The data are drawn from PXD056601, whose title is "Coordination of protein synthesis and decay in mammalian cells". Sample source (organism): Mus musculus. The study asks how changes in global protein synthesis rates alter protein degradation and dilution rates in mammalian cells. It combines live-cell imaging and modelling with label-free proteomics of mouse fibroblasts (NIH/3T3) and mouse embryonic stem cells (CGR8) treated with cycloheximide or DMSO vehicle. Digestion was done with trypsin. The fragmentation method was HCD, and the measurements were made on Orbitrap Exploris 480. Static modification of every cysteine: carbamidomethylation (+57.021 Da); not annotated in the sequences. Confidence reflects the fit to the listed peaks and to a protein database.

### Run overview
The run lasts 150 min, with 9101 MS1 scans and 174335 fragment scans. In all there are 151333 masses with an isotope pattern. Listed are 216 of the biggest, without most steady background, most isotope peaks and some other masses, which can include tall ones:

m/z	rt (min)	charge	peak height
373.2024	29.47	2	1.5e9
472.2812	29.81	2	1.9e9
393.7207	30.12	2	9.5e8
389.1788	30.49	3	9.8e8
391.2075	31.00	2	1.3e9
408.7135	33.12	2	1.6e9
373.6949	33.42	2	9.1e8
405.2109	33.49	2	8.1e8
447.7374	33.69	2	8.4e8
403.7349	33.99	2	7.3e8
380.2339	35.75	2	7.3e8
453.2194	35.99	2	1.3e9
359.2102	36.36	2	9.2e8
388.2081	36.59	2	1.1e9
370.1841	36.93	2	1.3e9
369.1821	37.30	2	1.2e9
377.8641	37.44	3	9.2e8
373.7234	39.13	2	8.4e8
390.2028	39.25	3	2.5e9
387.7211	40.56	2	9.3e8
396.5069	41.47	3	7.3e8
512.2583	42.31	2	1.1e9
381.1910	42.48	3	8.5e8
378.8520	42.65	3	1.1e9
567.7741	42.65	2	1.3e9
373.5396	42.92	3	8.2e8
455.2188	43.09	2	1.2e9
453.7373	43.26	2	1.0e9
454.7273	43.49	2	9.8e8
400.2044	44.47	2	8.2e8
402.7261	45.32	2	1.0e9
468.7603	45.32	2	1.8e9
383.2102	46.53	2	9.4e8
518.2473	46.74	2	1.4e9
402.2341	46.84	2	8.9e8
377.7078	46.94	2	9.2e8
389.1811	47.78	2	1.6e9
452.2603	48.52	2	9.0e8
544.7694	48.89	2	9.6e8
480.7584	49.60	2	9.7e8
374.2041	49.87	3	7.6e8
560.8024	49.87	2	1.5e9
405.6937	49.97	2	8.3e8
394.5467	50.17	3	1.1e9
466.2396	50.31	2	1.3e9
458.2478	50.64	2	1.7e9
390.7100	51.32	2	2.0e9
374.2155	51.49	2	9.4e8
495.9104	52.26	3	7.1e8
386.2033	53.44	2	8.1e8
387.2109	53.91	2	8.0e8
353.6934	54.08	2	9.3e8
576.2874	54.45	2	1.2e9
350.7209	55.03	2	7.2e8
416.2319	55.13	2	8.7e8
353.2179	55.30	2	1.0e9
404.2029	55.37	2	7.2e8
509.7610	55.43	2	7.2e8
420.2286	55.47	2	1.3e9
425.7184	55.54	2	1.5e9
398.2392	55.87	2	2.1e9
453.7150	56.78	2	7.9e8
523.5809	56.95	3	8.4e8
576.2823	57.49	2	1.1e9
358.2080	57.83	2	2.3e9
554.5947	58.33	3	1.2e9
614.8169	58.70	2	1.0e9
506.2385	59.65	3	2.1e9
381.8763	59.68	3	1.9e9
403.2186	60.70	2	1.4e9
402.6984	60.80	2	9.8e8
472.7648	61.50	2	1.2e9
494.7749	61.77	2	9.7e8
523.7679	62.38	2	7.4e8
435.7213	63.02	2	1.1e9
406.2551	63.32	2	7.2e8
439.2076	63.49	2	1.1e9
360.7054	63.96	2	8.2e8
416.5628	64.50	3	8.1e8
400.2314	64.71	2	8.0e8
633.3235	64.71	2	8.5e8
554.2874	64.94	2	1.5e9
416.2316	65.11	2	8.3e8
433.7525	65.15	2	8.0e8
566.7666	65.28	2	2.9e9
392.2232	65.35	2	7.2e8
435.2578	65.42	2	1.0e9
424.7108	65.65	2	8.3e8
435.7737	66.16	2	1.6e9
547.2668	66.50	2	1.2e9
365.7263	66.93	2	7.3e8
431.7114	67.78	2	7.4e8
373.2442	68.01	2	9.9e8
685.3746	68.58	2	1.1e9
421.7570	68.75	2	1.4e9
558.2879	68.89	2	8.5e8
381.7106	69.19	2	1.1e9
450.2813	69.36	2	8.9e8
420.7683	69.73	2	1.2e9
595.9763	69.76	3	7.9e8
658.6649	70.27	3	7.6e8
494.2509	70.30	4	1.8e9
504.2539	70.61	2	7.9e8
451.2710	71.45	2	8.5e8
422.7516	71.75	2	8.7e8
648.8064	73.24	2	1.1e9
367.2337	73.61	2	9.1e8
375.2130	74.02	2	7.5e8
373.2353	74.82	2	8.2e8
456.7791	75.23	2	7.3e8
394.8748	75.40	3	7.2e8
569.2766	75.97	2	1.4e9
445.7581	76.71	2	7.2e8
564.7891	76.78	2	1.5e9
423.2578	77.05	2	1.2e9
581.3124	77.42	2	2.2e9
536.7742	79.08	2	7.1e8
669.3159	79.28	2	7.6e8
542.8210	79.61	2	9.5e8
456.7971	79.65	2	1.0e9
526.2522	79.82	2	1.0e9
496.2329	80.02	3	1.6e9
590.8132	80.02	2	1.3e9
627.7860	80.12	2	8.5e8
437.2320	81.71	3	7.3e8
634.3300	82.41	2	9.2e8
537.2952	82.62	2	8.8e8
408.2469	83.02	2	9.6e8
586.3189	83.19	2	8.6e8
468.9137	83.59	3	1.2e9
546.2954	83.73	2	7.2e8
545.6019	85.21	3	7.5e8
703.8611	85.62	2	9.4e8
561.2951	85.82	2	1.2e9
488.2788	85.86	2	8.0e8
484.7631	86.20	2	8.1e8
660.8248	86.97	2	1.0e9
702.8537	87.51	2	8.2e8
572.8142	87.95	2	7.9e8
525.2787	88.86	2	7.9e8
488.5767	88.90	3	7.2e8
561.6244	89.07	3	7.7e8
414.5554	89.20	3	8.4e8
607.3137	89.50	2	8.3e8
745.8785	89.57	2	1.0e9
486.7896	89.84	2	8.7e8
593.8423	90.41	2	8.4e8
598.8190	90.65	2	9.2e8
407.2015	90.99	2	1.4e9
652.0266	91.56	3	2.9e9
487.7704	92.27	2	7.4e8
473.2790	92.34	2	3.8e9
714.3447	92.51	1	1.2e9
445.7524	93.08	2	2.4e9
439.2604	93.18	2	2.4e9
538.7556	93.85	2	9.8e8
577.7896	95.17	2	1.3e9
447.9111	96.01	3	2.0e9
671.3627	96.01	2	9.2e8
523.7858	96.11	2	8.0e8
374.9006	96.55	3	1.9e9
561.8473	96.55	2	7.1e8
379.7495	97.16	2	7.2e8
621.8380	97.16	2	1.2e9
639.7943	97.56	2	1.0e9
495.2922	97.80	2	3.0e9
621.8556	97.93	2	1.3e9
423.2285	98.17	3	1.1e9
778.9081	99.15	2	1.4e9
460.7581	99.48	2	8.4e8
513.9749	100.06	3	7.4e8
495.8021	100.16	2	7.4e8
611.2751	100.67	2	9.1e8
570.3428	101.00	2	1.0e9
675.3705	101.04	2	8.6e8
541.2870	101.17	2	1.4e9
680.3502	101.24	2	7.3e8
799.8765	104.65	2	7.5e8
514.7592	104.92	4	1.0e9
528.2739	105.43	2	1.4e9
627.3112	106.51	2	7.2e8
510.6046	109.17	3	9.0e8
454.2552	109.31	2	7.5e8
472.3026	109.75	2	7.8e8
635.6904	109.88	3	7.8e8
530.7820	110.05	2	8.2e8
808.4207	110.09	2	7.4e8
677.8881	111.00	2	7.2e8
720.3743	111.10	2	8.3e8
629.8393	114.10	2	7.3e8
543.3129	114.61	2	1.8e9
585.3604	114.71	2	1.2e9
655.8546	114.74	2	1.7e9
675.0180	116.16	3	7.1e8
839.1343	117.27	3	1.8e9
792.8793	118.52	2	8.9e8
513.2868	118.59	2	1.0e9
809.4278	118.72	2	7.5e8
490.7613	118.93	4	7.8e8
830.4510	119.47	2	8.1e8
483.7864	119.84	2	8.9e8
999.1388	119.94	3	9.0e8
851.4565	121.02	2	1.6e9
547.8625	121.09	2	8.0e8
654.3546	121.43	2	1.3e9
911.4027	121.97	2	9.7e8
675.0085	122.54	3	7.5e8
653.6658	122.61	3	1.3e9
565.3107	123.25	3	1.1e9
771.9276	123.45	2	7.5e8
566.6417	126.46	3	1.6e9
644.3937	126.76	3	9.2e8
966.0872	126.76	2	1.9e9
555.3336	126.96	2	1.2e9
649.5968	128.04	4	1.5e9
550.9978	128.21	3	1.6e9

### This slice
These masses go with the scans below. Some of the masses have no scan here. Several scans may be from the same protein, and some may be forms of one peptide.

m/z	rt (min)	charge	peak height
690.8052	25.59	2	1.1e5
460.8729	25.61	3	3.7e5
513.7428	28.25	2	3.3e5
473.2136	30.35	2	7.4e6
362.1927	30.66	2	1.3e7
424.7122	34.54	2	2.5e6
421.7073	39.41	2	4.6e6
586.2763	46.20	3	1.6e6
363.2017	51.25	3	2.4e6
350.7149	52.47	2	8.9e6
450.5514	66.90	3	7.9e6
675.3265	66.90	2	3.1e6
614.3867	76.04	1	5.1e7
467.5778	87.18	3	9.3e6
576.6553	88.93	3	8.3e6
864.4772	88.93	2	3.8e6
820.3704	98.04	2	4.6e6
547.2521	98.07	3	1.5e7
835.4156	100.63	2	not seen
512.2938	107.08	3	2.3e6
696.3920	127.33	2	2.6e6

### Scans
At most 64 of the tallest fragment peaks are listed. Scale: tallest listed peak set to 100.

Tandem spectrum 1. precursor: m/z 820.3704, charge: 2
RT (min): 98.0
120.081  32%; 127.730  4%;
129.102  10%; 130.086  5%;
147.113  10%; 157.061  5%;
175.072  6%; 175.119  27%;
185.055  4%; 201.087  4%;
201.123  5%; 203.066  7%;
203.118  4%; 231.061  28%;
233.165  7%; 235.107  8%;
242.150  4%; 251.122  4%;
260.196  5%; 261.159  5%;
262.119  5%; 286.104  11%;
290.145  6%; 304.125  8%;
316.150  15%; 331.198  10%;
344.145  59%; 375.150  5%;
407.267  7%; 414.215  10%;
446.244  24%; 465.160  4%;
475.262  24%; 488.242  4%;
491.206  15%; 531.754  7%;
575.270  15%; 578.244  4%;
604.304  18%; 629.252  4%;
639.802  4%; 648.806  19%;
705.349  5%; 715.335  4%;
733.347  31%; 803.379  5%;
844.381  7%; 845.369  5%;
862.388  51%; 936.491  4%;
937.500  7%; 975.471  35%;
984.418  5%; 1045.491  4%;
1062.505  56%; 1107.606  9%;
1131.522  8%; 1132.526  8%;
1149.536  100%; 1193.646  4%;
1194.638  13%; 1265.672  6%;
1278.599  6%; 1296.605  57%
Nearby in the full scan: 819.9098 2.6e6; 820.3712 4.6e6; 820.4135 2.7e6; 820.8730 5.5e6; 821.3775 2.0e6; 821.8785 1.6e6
Interpreted peaks:
ion	m/z
y1	175.119
y2	290.145
y4	475.262
y5	604.304
y6	733.347
y7	862.388
y8	975.471
y8^2+	488.242
y9	1062.505
y9^2+	531.754
y10	1149.536
y10^2+	575.270
y11	1296.605
y11^2+	648.806
y12^2+	705.349
b2	231.061
b3	344.145
b5	578.244
y6-18	715.335
y7-18	844.381
y7-17	845.369
y10-18	1131.522
y11-18	1278.599
y11-18^2+	639.802
a2	203.066
a3	316.150
internal-SS-18	157.061
internal-SS	175.072
internal-SL	201.123
internal-IF-28	233.165
internal-FS	235.107
internal-IF	261.159
immonium F	120.081
y10-18 isotope	1132.526
Peptide: DDIFSSLEEEGKDR, probability 0.90

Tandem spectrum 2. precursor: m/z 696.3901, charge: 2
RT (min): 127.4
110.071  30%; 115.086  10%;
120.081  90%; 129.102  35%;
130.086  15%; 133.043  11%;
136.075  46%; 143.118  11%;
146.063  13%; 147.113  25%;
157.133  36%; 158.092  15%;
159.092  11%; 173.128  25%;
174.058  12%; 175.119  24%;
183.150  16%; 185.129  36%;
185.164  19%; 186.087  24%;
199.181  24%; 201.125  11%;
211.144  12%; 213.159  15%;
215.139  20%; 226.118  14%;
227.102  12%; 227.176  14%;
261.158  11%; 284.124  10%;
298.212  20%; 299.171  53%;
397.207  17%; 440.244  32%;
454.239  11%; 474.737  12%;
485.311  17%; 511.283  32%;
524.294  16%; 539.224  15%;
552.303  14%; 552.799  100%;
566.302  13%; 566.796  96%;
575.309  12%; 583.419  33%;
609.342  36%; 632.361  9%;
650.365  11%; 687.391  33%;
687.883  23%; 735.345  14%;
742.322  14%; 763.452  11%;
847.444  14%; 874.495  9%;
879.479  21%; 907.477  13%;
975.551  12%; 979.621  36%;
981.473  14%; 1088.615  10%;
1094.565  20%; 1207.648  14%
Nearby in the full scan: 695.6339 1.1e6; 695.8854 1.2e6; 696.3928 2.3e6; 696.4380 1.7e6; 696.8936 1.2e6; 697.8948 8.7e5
Interpreted peaks: none
Peptide: unidentified

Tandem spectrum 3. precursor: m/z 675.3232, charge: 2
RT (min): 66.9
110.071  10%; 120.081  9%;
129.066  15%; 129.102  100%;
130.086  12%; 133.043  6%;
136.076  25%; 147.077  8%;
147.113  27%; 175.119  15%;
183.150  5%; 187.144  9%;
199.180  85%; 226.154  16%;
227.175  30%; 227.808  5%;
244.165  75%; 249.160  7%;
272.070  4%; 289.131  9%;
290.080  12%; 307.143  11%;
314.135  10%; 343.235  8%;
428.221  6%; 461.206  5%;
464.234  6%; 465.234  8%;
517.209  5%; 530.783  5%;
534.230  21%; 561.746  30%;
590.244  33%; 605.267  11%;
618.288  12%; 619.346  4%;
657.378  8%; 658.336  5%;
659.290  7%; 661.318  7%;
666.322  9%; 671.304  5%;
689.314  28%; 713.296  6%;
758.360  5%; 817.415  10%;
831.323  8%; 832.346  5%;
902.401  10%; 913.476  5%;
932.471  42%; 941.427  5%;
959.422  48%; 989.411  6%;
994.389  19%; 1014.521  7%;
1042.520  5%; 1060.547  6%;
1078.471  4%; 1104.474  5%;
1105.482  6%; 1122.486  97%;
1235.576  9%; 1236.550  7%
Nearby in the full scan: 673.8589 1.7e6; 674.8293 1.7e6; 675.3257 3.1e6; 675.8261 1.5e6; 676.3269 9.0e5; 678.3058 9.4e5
Interpreted peaks:
ion	m/z
y1	147.113
y2	244.165
y3	343.235
y5	619.346
y8	932.471
y9^2+	530.783
b2	290.080
y1-18	129.102
y1-17	130.086
y2-18	226.154
y7-18	817.415
b2-18	272.070
b6-18	713.296
b8-18	989.411
prec-18^2+	666.322
internal-PTD	314.135
internal-PTDF	461.206
internal-PTDFE	590.244
internal-PTDFEV	689.314
immonium F	120.081
immonium C(cam)	133.043
Peptide: ECKPTDFEVPK, probability 0.99

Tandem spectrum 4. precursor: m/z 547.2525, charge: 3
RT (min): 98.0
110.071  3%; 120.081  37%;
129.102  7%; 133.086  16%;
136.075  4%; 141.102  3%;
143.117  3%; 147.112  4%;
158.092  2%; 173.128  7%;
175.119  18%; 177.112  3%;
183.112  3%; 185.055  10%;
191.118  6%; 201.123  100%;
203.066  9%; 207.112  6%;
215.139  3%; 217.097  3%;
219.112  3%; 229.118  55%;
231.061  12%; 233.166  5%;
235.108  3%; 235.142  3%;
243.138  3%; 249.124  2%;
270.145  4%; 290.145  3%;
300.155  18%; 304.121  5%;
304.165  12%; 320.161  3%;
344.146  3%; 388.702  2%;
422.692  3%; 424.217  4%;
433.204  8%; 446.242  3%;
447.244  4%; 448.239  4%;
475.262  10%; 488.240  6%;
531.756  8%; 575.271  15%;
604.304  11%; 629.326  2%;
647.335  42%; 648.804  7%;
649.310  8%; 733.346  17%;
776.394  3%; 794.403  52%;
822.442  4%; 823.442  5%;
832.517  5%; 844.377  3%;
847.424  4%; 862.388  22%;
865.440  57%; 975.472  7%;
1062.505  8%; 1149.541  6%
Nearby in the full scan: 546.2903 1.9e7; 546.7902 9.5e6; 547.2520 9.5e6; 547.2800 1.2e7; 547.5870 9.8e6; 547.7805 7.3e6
Same neutral mass as scan 1, at another charge and at about the same time. Shared peaks include that scan's y7, y8, y8^2+, y9, y9^2+, y10, y10^2+ and y11^2+.
Interpreted peaks:
ion	m/z
y1	175.119
y2	290.145
y4	475.262
y5	604.304
y6	733.346
y7	862.388
y8	975.472
y8^2+	488.240
y9	1062.505
y9^2+	531.756
y10	1149.541
y10^2+	575.271
y11^2+	648.804
b2	231.061
b3	344.146
y1-17	158.092
y7-18	844.377
y7-18^2+	422.692
a2	203.066
immonium F	120.081
y11^2+ isotope	649.310
Peptide: DDIFSSLEEEGKDR, probability 0.99

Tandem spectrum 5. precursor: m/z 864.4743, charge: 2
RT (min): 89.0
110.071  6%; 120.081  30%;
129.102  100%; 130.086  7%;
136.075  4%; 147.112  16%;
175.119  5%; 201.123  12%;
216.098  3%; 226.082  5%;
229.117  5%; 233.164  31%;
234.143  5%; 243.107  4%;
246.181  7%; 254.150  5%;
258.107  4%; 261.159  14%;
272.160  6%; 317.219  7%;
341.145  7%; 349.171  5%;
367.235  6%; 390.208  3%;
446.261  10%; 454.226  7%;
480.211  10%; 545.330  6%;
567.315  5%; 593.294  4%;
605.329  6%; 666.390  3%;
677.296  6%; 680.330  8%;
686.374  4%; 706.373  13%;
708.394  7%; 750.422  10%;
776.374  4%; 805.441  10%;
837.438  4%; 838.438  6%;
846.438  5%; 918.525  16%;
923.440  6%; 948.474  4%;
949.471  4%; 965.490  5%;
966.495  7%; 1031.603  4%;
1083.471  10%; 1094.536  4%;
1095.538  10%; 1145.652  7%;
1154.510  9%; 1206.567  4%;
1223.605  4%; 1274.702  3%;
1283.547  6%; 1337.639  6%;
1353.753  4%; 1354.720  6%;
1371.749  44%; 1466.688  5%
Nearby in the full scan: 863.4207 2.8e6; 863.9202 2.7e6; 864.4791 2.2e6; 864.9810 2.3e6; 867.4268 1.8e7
Interpreted peaks:
ion	m/z
y1	147.112
y2	246.181
y6	605.329
y7	706.373
y8	805.441
y9	918.525
y10	1031.603
y11	1145.652
y12	1274.702
y13	1371.749
y13^2+	686.374
y14^2+	750.422
b2	229.117
y1-18	129.102
y1-17	130.086
y13-17	1354.720
b6-17	680.330
a2	201.123
internal-PEN	341.145
internal-PENI	454.226
internal-PENIL	567.315
Peptide: DLKPENILVTSNGTVK, probability 0.90

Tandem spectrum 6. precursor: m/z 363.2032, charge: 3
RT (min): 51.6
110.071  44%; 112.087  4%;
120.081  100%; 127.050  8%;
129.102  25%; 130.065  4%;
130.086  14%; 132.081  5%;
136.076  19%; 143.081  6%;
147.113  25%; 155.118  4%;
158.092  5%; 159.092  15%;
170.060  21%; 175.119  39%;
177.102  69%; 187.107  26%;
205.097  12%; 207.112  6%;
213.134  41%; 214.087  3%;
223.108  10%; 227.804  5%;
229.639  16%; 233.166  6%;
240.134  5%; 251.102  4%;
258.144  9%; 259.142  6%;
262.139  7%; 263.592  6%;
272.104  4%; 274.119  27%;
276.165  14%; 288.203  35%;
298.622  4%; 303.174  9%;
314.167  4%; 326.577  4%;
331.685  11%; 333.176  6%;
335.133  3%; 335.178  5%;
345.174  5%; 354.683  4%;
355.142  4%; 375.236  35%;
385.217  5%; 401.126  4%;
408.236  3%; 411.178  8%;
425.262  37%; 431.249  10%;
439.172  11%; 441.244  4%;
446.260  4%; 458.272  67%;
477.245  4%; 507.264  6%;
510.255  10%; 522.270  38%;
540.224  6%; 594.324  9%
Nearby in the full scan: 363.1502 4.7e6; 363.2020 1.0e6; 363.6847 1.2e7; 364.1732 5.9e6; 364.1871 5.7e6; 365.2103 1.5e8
Interpreted peaks:
ion	m/z
y1	147.113
y3	333.176
y4	446.260
b2	258.144
y1-18	129.102
y1-17	130.086
b2-18	240.134
Peptide: KEIAAELGEK, probability 0.90

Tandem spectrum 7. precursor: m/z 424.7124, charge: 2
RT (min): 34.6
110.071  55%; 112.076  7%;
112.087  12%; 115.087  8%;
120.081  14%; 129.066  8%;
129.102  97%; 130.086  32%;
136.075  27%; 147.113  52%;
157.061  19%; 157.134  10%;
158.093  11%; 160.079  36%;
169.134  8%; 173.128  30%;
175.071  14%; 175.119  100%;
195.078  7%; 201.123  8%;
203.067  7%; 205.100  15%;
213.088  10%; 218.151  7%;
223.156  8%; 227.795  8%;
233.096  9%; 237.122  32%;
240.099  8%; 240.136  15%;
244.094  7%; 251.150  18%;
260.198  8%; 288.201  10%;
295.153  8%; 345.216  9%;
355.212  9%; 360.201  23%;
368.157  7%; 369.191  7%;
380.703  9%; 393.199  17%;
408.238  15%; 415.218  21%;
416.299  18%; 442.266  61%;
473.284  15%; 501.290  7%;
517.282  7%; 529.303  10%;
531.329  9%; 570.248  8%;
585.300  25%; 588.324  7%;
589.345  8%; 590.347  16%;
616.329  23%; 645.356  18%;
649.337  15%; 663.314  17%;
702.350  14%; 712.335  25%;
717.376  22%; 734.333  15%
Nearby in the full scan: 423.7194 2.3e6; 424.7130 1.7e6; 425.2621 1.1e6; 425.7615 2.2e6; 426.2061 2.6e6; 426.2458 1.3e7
Interpreted peaks:
ion	m/z
y1	147.113
y3	345.216
y4	442.266
y5	529.303
y6	616.329
y7	717.376
b2	233.096
y1-18	129.102
y1-17	130.086
a2	205.100
Peptide: MTSSPPTK, probability 0.99

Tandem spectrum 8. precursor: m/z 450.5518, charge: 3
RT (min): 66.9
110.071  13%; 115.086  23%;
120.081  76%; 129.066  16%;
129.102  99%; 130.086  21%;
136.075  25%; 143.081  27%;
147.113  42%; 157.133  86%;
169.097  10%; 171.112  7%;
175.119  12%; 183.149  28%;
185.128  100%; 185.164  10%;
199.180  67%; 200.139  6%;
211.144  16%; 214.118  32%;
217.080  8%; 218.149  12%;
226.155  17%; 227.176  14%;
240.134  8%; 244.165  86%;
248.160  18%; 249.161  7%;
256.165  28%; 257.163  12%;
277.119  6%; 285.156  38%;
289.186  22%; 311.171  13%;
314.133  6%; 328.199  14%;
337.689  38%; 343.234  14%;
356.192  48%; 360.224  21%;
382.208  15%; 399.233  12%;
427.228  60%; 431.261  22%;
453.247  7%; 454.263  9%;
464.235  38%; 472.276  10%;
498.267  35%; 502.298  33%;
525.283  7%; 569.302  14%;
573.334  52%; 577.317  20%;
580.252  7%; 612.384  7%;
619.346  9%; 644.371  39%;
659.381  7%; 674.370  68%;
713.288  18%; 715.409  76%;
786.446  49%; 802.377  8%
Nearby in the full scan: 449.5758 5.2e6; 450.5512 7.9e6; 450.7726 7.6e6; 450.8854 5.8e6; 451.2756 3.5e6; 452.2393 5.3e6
Same neutral mass as scan 3, in a different charge state and at about the same time. The peaks in common include that scan's y1, y2, y3 and y5.
Interpreted peaks:
ion	m/z
y1	147.113
y2	244.165
y3	343.234
y4	472.276
y5	619.346
y1-18	129.102
y1-17	130.086
y2-18	226.155
y4-18	454.263
b6-18	713.288
immonium F	120.081
Peptide: ECKPTDFEVPK, probability 0.99

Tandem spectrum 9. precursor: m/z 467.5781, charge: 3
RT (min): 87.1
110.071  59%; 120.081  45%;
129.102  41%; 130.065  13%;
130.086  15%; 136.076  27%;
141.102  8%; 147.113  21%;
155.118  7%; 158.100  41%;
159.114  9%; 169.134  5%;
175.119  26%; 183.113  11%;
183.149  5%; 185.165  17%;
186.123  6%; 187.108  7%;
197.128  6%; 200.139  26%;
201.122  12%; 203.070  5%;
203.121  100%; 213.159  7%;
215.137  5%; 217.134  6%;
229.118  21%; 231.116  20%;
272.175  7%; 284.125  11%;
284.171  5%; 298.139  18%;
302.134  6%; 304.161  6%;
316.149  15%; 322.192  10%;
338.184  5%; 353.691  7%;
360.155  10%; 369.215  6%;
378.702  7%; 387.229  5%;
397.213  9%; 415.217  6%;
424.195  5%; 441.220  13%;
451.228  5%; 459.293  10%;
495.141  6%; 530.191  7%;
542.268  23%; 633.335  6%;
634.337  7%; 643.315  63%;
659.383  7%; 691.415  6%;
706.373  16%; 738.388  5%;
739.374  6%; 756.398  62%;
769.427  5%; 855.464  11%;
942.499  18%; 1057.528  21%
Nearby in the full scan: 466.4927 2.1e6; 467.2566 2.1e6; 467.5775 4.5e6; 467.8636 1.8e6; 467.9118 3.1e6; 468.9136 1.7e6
Interpreted peaks:
ion	m/z
y1	175.119
y2	304.161
y3	441.220
y4	542.268
y5	643.315
y6	756.398
y6^2+	378.702
y7	855.464
y8	942.499
y9	1057.528
b2	231.116
y3-17	424.195
y6-18	738.388
y6-17	739.374
a2	203.121
internal-SV-28	159.114
internal-VL-28	185.165
internal-SV	187.108
internal-LT-18	197.128
internal-LD-28	201.122
internal-VL	213.159
internal-LT	215.137
internal-LD	229.118
internal-DSV-18	284.125
internal-LDS-18	298.139
internal-DSV	302.134
internal-LDS	316.149
internal-VLDS	415.217
immonium H	110.071
Peptide: MVLDSVLTTHER, probability 0.99

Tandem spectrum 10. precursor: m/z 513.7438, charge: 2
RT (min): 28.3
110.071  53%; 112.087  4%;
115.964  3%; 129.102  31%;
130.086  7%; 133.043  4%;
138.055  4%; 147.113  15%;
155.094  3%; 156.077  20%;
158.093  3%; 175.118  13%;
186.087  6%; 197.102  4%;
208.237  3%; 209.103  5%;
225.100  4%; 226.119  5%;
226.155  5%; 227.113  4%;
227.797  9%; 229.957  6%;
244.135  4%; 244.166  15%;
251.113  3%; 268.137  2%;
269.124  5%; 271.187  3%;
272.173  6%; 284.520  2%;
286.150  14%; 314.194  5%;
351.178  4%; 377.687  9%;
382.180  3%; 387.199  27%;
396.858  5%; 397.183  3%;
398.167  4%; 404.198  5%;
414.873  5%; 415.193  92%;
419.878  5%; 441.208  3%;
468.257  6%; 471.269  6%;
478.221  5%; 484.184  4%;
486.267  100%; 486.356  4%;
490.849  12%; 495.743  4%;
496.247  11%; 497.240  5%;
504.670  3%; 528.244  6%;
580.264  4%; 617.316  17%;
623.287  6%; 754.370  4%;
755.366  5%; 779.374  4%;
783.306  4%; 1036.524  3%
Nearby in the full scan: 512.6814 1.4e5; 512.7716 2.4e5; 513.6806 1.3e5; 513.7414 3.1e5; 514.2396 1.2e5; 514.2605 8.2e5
Interpreted peaks:
ion	m/z
y1	147.113
y2	244.166
y3	404.198
y6	617.316
y7	754.370
y7^2+	377.687
y9^2+	478.221
b2	186.087
b7	623.287
b8	783.306
y1-18	129.102
y1-17	130.086
y2-18	226.155
b5-18^2+	225.100
a2	158.093
internal-HGGV	351.178
immonium H	110.071
immonium C(cam)	133.043
Peptide: ANSHGGVCPK, probability 0.99

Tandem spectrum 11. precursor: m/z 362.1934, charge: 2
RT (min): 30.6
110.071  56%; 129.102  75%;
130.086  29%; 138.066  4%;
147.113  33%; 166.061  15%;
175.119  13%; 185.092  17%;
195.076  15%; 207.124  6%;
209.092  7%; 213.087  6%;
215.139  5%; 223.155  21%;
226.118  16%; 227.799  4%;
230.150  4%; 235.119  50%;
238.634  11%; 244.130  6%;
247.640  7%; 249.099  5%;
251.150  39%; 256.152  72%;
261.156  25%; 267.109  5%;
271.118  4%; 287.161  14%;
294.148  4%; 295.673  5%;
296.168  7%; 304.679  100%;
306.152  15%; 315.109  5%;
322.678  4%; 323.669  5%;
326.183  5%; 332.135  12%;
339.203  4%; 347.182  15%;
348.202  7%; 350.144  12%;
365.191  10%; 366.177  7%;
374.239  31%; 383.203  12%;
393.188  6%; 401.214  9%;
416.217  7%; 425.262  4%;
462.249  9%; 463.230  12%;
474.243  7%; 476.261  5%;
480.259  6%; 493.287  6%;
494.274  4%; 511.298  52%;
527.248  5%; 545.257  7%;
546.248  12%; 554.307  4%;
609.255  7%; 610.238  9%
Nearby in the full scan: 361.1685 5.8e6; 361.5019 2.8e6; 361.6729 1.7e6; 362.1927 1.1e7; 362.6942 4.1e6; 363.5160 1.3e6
Interpreted peaks:
ion	m/z
y1	147.113
y4	416.217
b2	251.150
b5	462.249
y1-18	129.102
y1-17	130.086
y2-18	244.130
a2	223.155
immonium H	110.071
Peptide: HIGPGDK, probability 0.95

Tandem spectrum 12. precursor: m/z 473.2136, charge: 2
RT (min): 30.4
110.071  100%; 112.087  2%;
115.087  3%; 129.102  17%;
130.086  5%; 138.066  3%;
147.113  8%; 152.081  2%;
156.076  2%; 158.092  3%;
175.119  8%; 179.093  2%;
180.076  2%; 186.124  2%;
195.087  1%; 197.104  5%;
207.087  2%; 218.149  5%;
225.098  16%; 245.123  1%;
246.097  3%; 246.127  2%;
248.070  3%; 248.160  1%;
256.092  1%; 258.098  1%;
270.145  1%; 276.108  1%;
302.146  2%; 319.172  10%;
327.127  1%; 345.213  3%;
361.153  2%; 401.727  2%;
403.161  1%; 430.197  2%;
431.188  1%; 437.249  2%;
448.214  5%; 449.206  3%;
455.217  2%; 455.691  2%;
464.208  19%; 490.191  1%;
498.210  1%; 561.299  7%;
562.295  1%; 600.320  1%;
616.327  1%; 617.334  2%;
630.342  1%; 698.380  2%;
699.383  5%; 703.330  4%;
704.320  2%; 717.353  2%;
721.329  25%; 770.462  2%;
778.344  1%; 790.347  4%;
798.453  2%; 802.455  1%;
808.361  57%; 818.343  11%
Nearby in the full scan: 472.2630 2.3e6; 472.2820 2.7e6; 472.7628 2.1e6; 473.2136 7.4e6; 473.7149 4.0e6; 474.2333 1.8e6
Interpreted peaks:
ion	m/z
y1	175.119
y3	319.172
y4	448.214
y5	561.299
y6	721.329
y7	808.361
b2	225.098
b4	498.210
y1-17	158.092
y2-17	245.123
y3-17	302.146
y4-17	431.188
y7-18	790.347
b2-18	207.087
a2	197.104
prec-18^2+	464.208
internal-SC	248.070
internal-SCL	361.153
internal-CLE	403.161
immonium H	110.071
immonium R-17	112.087
Peptide: HSCLEGSR, probability 0.99

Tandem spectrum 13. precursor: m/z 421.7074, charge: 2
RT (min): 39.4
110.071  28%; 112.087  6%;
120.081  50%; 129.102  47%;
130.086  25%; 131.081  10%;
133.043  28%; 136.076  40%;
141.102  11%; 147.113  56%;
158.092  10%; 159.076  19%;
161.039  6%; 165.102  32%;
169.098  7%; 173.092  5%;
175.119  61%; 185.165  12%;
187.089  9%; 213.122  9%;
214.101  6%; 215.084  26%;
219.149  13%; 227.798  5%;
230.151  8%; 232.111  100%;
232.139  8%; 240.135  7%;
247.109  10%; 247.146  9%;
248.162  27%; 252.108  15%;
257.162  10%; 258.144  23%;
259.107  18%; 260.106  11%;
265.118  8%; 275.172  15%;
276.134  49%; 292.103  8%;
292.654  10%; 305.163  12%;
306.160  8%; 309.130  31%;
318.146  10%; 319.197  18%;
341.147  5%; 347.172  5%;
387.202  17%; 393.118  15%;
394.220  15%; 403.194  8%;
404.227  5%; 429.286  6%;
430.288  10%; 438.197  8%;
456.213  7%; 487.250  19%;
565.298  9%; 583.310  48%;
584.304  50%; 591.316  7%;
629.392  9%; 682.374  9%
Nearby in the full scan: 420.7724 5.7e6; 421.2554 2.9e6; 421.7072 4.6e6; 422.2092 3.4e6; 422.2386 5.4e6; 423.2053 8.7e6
Interpreted peaks:
ion	m/z
y1	147.113
y2	248.162
y3	319.197
y5	583.310
y6	682.374
b2	260.106
y1-18	129.102
y1-17	130.086
y2-18	230.151
y5-18	565.298
a1	133.043
a2	232.111
immonium Y	136.076
Peptide: CVYTATK, probability 0.98

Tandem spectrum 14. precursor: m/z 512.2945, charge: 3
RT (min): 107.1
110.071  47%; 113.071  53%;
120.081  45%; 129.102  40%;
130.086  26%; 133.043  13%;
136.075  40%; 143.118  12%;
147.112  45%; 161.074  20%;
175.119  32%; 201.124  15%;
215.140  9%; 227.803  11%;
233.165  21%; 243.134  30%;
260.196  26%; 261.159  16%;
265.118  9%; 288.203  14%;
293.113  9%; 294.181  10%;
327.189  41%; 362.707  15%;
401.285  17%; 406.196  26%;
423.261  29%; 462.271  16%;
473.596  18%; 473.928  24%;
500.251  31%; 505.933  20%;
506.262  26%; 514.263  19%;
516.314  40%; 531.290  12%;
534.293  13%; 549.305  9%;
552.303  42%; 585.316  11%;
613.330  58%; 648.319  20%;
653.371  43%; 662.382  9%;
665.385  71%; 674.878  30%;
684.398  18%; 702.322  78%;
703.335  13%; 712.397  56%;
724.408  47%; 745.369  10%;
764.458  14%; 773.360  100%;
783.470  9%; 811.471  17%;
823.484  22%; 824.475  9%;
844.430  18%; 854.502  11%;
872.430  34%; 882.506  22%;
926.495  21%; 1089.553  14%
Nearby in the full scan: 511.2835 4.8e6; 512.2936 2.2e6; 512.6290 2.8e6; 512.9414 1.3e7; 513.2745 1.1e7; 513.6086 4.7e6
Interpreted peaks:
ion	m/z
y1	175.119
y2	288.203
y3	401.285
y4	516.314
y5	653.371
y5^2+	327.189
y6	724.408
y6^2+	362.707
y7	823.484
b4	500.251
b5	613.330
b6	712.397
b7	811.471
b8	882.506
a6	684.398
a7	783.470
a8	854.502
immonium H	110.071
Peptide: DRDLLVVAHDLIR, probability 0.99
Probably mixed in: GMLREDAVLEYLK, charge 3, m/z 512.94; its peaks: y1 147.112, y2 260.196, y3 423.261, y4 552.303, y5 665.385, b6 702.322, y6 764.458, b7 773.360, b8 872.430

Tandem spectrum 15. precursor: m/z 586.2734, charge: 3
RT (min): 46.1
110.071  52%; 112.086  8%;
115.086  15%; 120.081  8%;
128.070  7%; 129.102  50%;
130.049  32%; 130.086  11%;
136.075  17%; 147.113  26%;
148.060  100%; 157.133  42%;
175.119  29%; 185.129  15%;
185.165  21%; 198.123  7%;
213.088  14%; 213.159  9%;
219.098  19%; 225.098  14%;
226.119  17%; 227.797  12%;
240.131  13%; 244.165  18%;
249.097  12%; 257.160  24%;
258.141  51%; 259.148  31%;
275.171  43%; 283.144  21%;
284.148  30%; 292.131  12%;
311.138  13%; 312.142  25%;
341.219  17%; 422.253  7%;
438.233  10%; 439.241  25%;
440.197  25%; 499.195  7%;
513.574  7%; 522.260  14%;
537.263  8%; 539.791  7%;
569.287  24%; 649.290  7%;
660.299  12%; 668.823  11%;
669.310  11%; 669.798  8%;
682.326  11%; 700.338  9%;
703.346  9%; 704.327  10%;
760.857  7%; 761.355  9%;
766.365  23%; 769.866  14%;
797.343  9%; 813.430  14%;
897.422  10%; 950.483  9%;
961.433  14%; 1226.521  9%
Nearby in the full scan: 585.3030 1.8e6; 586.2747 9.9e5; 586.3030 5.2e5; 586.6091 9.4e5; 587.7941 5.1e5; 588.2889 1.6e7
Interpreted peaks:
ion	m/z
y1	148.060
y2	219.098
b2	185.129
b6	700.338
b7	813.430
b8	950.483
b9^2+	539.791
b11^2+	668.823
b13^2+	769.866
y1-18	130.049
b6-18	682.326
b12-18^2+	703.346
b13-18^2+	760.857
b13-17^2+	761.355
a2	157.133
immonium H	110.071
immonium Y	136.075
Peptide: ALQHSYLHKEESDAE, probability 0.99

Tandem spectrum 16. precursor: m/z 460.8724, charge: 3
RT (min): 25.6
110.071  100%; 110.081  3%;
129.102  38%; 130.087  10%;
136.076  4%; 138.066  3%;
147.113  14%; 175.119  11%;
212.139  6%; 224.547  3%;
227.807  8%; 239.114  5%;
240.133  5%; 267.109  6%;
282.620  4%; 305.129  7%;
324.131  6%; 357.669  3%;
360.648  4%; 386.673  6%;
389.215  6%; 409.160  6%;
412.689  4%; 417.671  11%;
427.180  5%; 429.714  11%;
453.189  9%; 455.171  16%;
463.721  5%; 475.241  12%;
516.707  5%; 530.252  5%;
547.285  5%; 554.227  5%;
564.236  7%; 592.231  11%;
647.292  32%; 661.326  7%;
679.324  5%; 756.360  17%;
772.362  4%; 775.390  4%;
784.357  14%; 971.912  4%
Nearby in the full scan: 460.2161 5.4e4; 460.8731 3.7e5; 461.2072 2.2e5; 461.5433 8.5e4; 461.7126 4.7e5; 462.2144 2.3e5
Interpreted peaks:
ion	m/z
y1	147.113
y4	389.215
y6	547.285
y7	661.326
y9^2+	463.721
b2	267.109
b3	324.131
b4	455.171
b5	592.231
b6^2+	360.648
b7^2+	417.671
b8^2+	453.189
y1-18	129.102
y1-17	130.087
y6-17	530.252
y8-17	772.362
b7-17^2+	409.160
b10-17^2+	516.707
a2	239.114
a4	427.180
a5	564.236
immonium H	110.071
Peptide: HEGMHQNASGGQK, probability 0.99

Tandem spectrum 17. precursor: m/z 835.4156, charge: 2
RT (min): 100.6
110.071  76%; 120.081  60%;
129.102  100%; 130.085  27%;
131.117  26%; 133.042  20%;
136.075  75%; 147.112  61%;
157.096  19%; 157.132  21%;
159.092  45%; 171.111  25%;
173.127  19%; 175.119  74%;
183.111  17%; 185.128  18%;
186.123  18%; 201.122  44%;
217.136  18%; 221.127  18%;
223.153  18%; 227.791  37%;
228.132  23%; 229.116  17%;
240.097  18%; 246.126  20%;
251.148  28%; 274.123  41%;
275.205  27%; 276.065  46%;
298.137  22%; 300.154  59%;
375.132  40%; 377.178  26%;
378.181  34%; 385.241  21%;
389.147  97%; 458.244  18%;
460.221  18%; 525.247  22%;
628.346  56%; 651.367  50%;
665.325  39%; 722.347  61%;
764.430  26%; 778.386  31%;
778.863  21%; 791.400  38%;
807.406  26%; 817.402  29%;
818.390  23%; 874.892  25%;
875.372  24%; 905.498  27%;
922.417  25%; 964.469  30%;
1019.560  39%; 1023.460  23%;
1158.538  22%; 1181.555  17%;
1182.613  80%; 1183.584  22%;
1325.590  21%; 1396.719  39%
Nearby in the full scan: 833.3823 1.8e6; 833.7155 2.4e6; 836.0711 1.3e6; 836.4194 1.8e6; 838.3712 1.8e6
Interpreted peaks:
ion	m/z
y1	147.112
y2	275.205
y8	905.498
y9	1019.560
y10	1182.613
y12	1396.719
y13^2+	778.863
b2	274.123
b3	389.147
y1-18	129.102
y1-17	130.085
a2	246.126
internal-CDV	375.132
internal-VYN	377.178
immonium C(cam)	133.042
immonium Y	136.075
Peptide: ICDVYNSVMDVVKK, probability 0.99

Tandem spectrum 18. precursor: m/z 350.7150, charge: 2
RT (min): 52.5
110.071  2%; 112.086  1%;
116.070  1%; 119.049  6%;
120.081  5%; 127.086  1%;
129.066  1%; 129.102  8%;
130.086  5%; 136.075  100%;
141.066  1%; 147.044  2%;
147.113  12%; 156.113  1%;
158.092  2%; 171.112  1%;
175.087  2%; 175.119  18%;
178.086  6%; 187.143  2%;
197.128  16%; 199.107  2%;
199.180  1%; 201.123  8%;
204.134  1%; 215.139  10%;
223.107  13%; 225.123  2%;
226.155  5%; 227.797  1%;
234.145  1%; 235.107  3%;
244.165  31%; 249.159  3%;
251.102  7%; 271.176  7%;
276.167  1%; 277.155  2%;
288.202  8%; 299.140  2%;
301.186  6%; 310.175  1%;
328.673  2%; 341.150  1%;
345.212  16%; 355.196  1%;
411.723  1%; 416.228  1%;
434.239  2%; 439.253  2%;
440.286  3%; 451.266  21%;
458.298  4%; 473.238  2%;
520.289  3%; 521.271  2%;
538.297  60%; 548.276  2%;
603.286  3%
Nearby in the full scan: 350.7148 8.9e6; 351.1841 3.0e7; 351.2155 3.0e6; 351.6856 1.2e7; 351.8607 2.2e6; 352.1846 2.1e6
Interpreted peaks: none
Peptide: no peptide assigned

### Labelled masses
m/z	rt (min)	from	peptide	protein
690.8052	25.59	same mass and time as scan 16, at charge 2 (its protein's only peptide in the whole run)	HEGMHQNASGGQK	Rab11fip1 (rests on one peptide)
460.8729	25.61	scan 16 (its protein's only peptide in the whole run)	HEGMHQNASGGQK	Rab11fip1 (rests on one peptide)
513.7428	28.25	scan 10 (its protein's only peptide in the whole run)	ANSHGGVCPK	Adam17 (rests on one peptide)
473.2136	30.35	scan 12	HSCLEGSR	Nr2c2ap
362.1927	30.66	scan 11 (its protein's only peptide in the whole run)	HIGPGDK	Gldc (rests on one peptide)
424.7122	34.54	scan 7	MTSSPPTK	Grsf1
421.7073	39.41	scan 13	CVYTATK	Emb
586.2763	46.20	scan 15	ALQHSYLHKEESDAE	Cdk4
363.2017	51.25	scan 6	KEIAAELGEK	Nop9
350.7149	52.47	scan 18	no label	-
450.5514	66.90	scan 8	ECKPTDFEVPK	Nop9
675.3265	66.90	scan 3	ECKPTDFEVPK	Nop9
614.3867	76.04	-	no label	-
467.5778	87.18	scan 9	MVLDSVLTTHER	Mrpl48
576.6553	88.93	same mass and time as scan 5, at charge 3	DLKPENILVTSNGTVK	Cdk4
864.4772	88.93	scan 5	DLKPENILVTSNGTVK	Cdk4
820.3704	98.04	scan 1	DDIFSSLEEEGKDR	Emd
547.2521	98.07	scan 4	DDIFSSLEEEGKDR	Emd
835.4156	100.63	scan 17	ICDVYNSVMDVVKK	Supt16h
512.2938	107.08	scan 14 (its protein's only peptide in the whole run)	DRDLLVVAHDLIR	Fam118a (rests on one peptide)
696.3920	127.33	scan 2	no label	-

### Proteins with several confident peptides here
- Scans 3, 6 and 8: 2 peptides of Nucleolar protein 9 (Nop9, Q8BMC4). These scans cover residues 241-251 and 578-587 of its 636 residues.
- Scans 5 and 15: 2 peptides of Cyclin-dependent kinase 4 (Cdk4, P30285). These scans cover residues 140-155 and 289-303 of its 303 residues.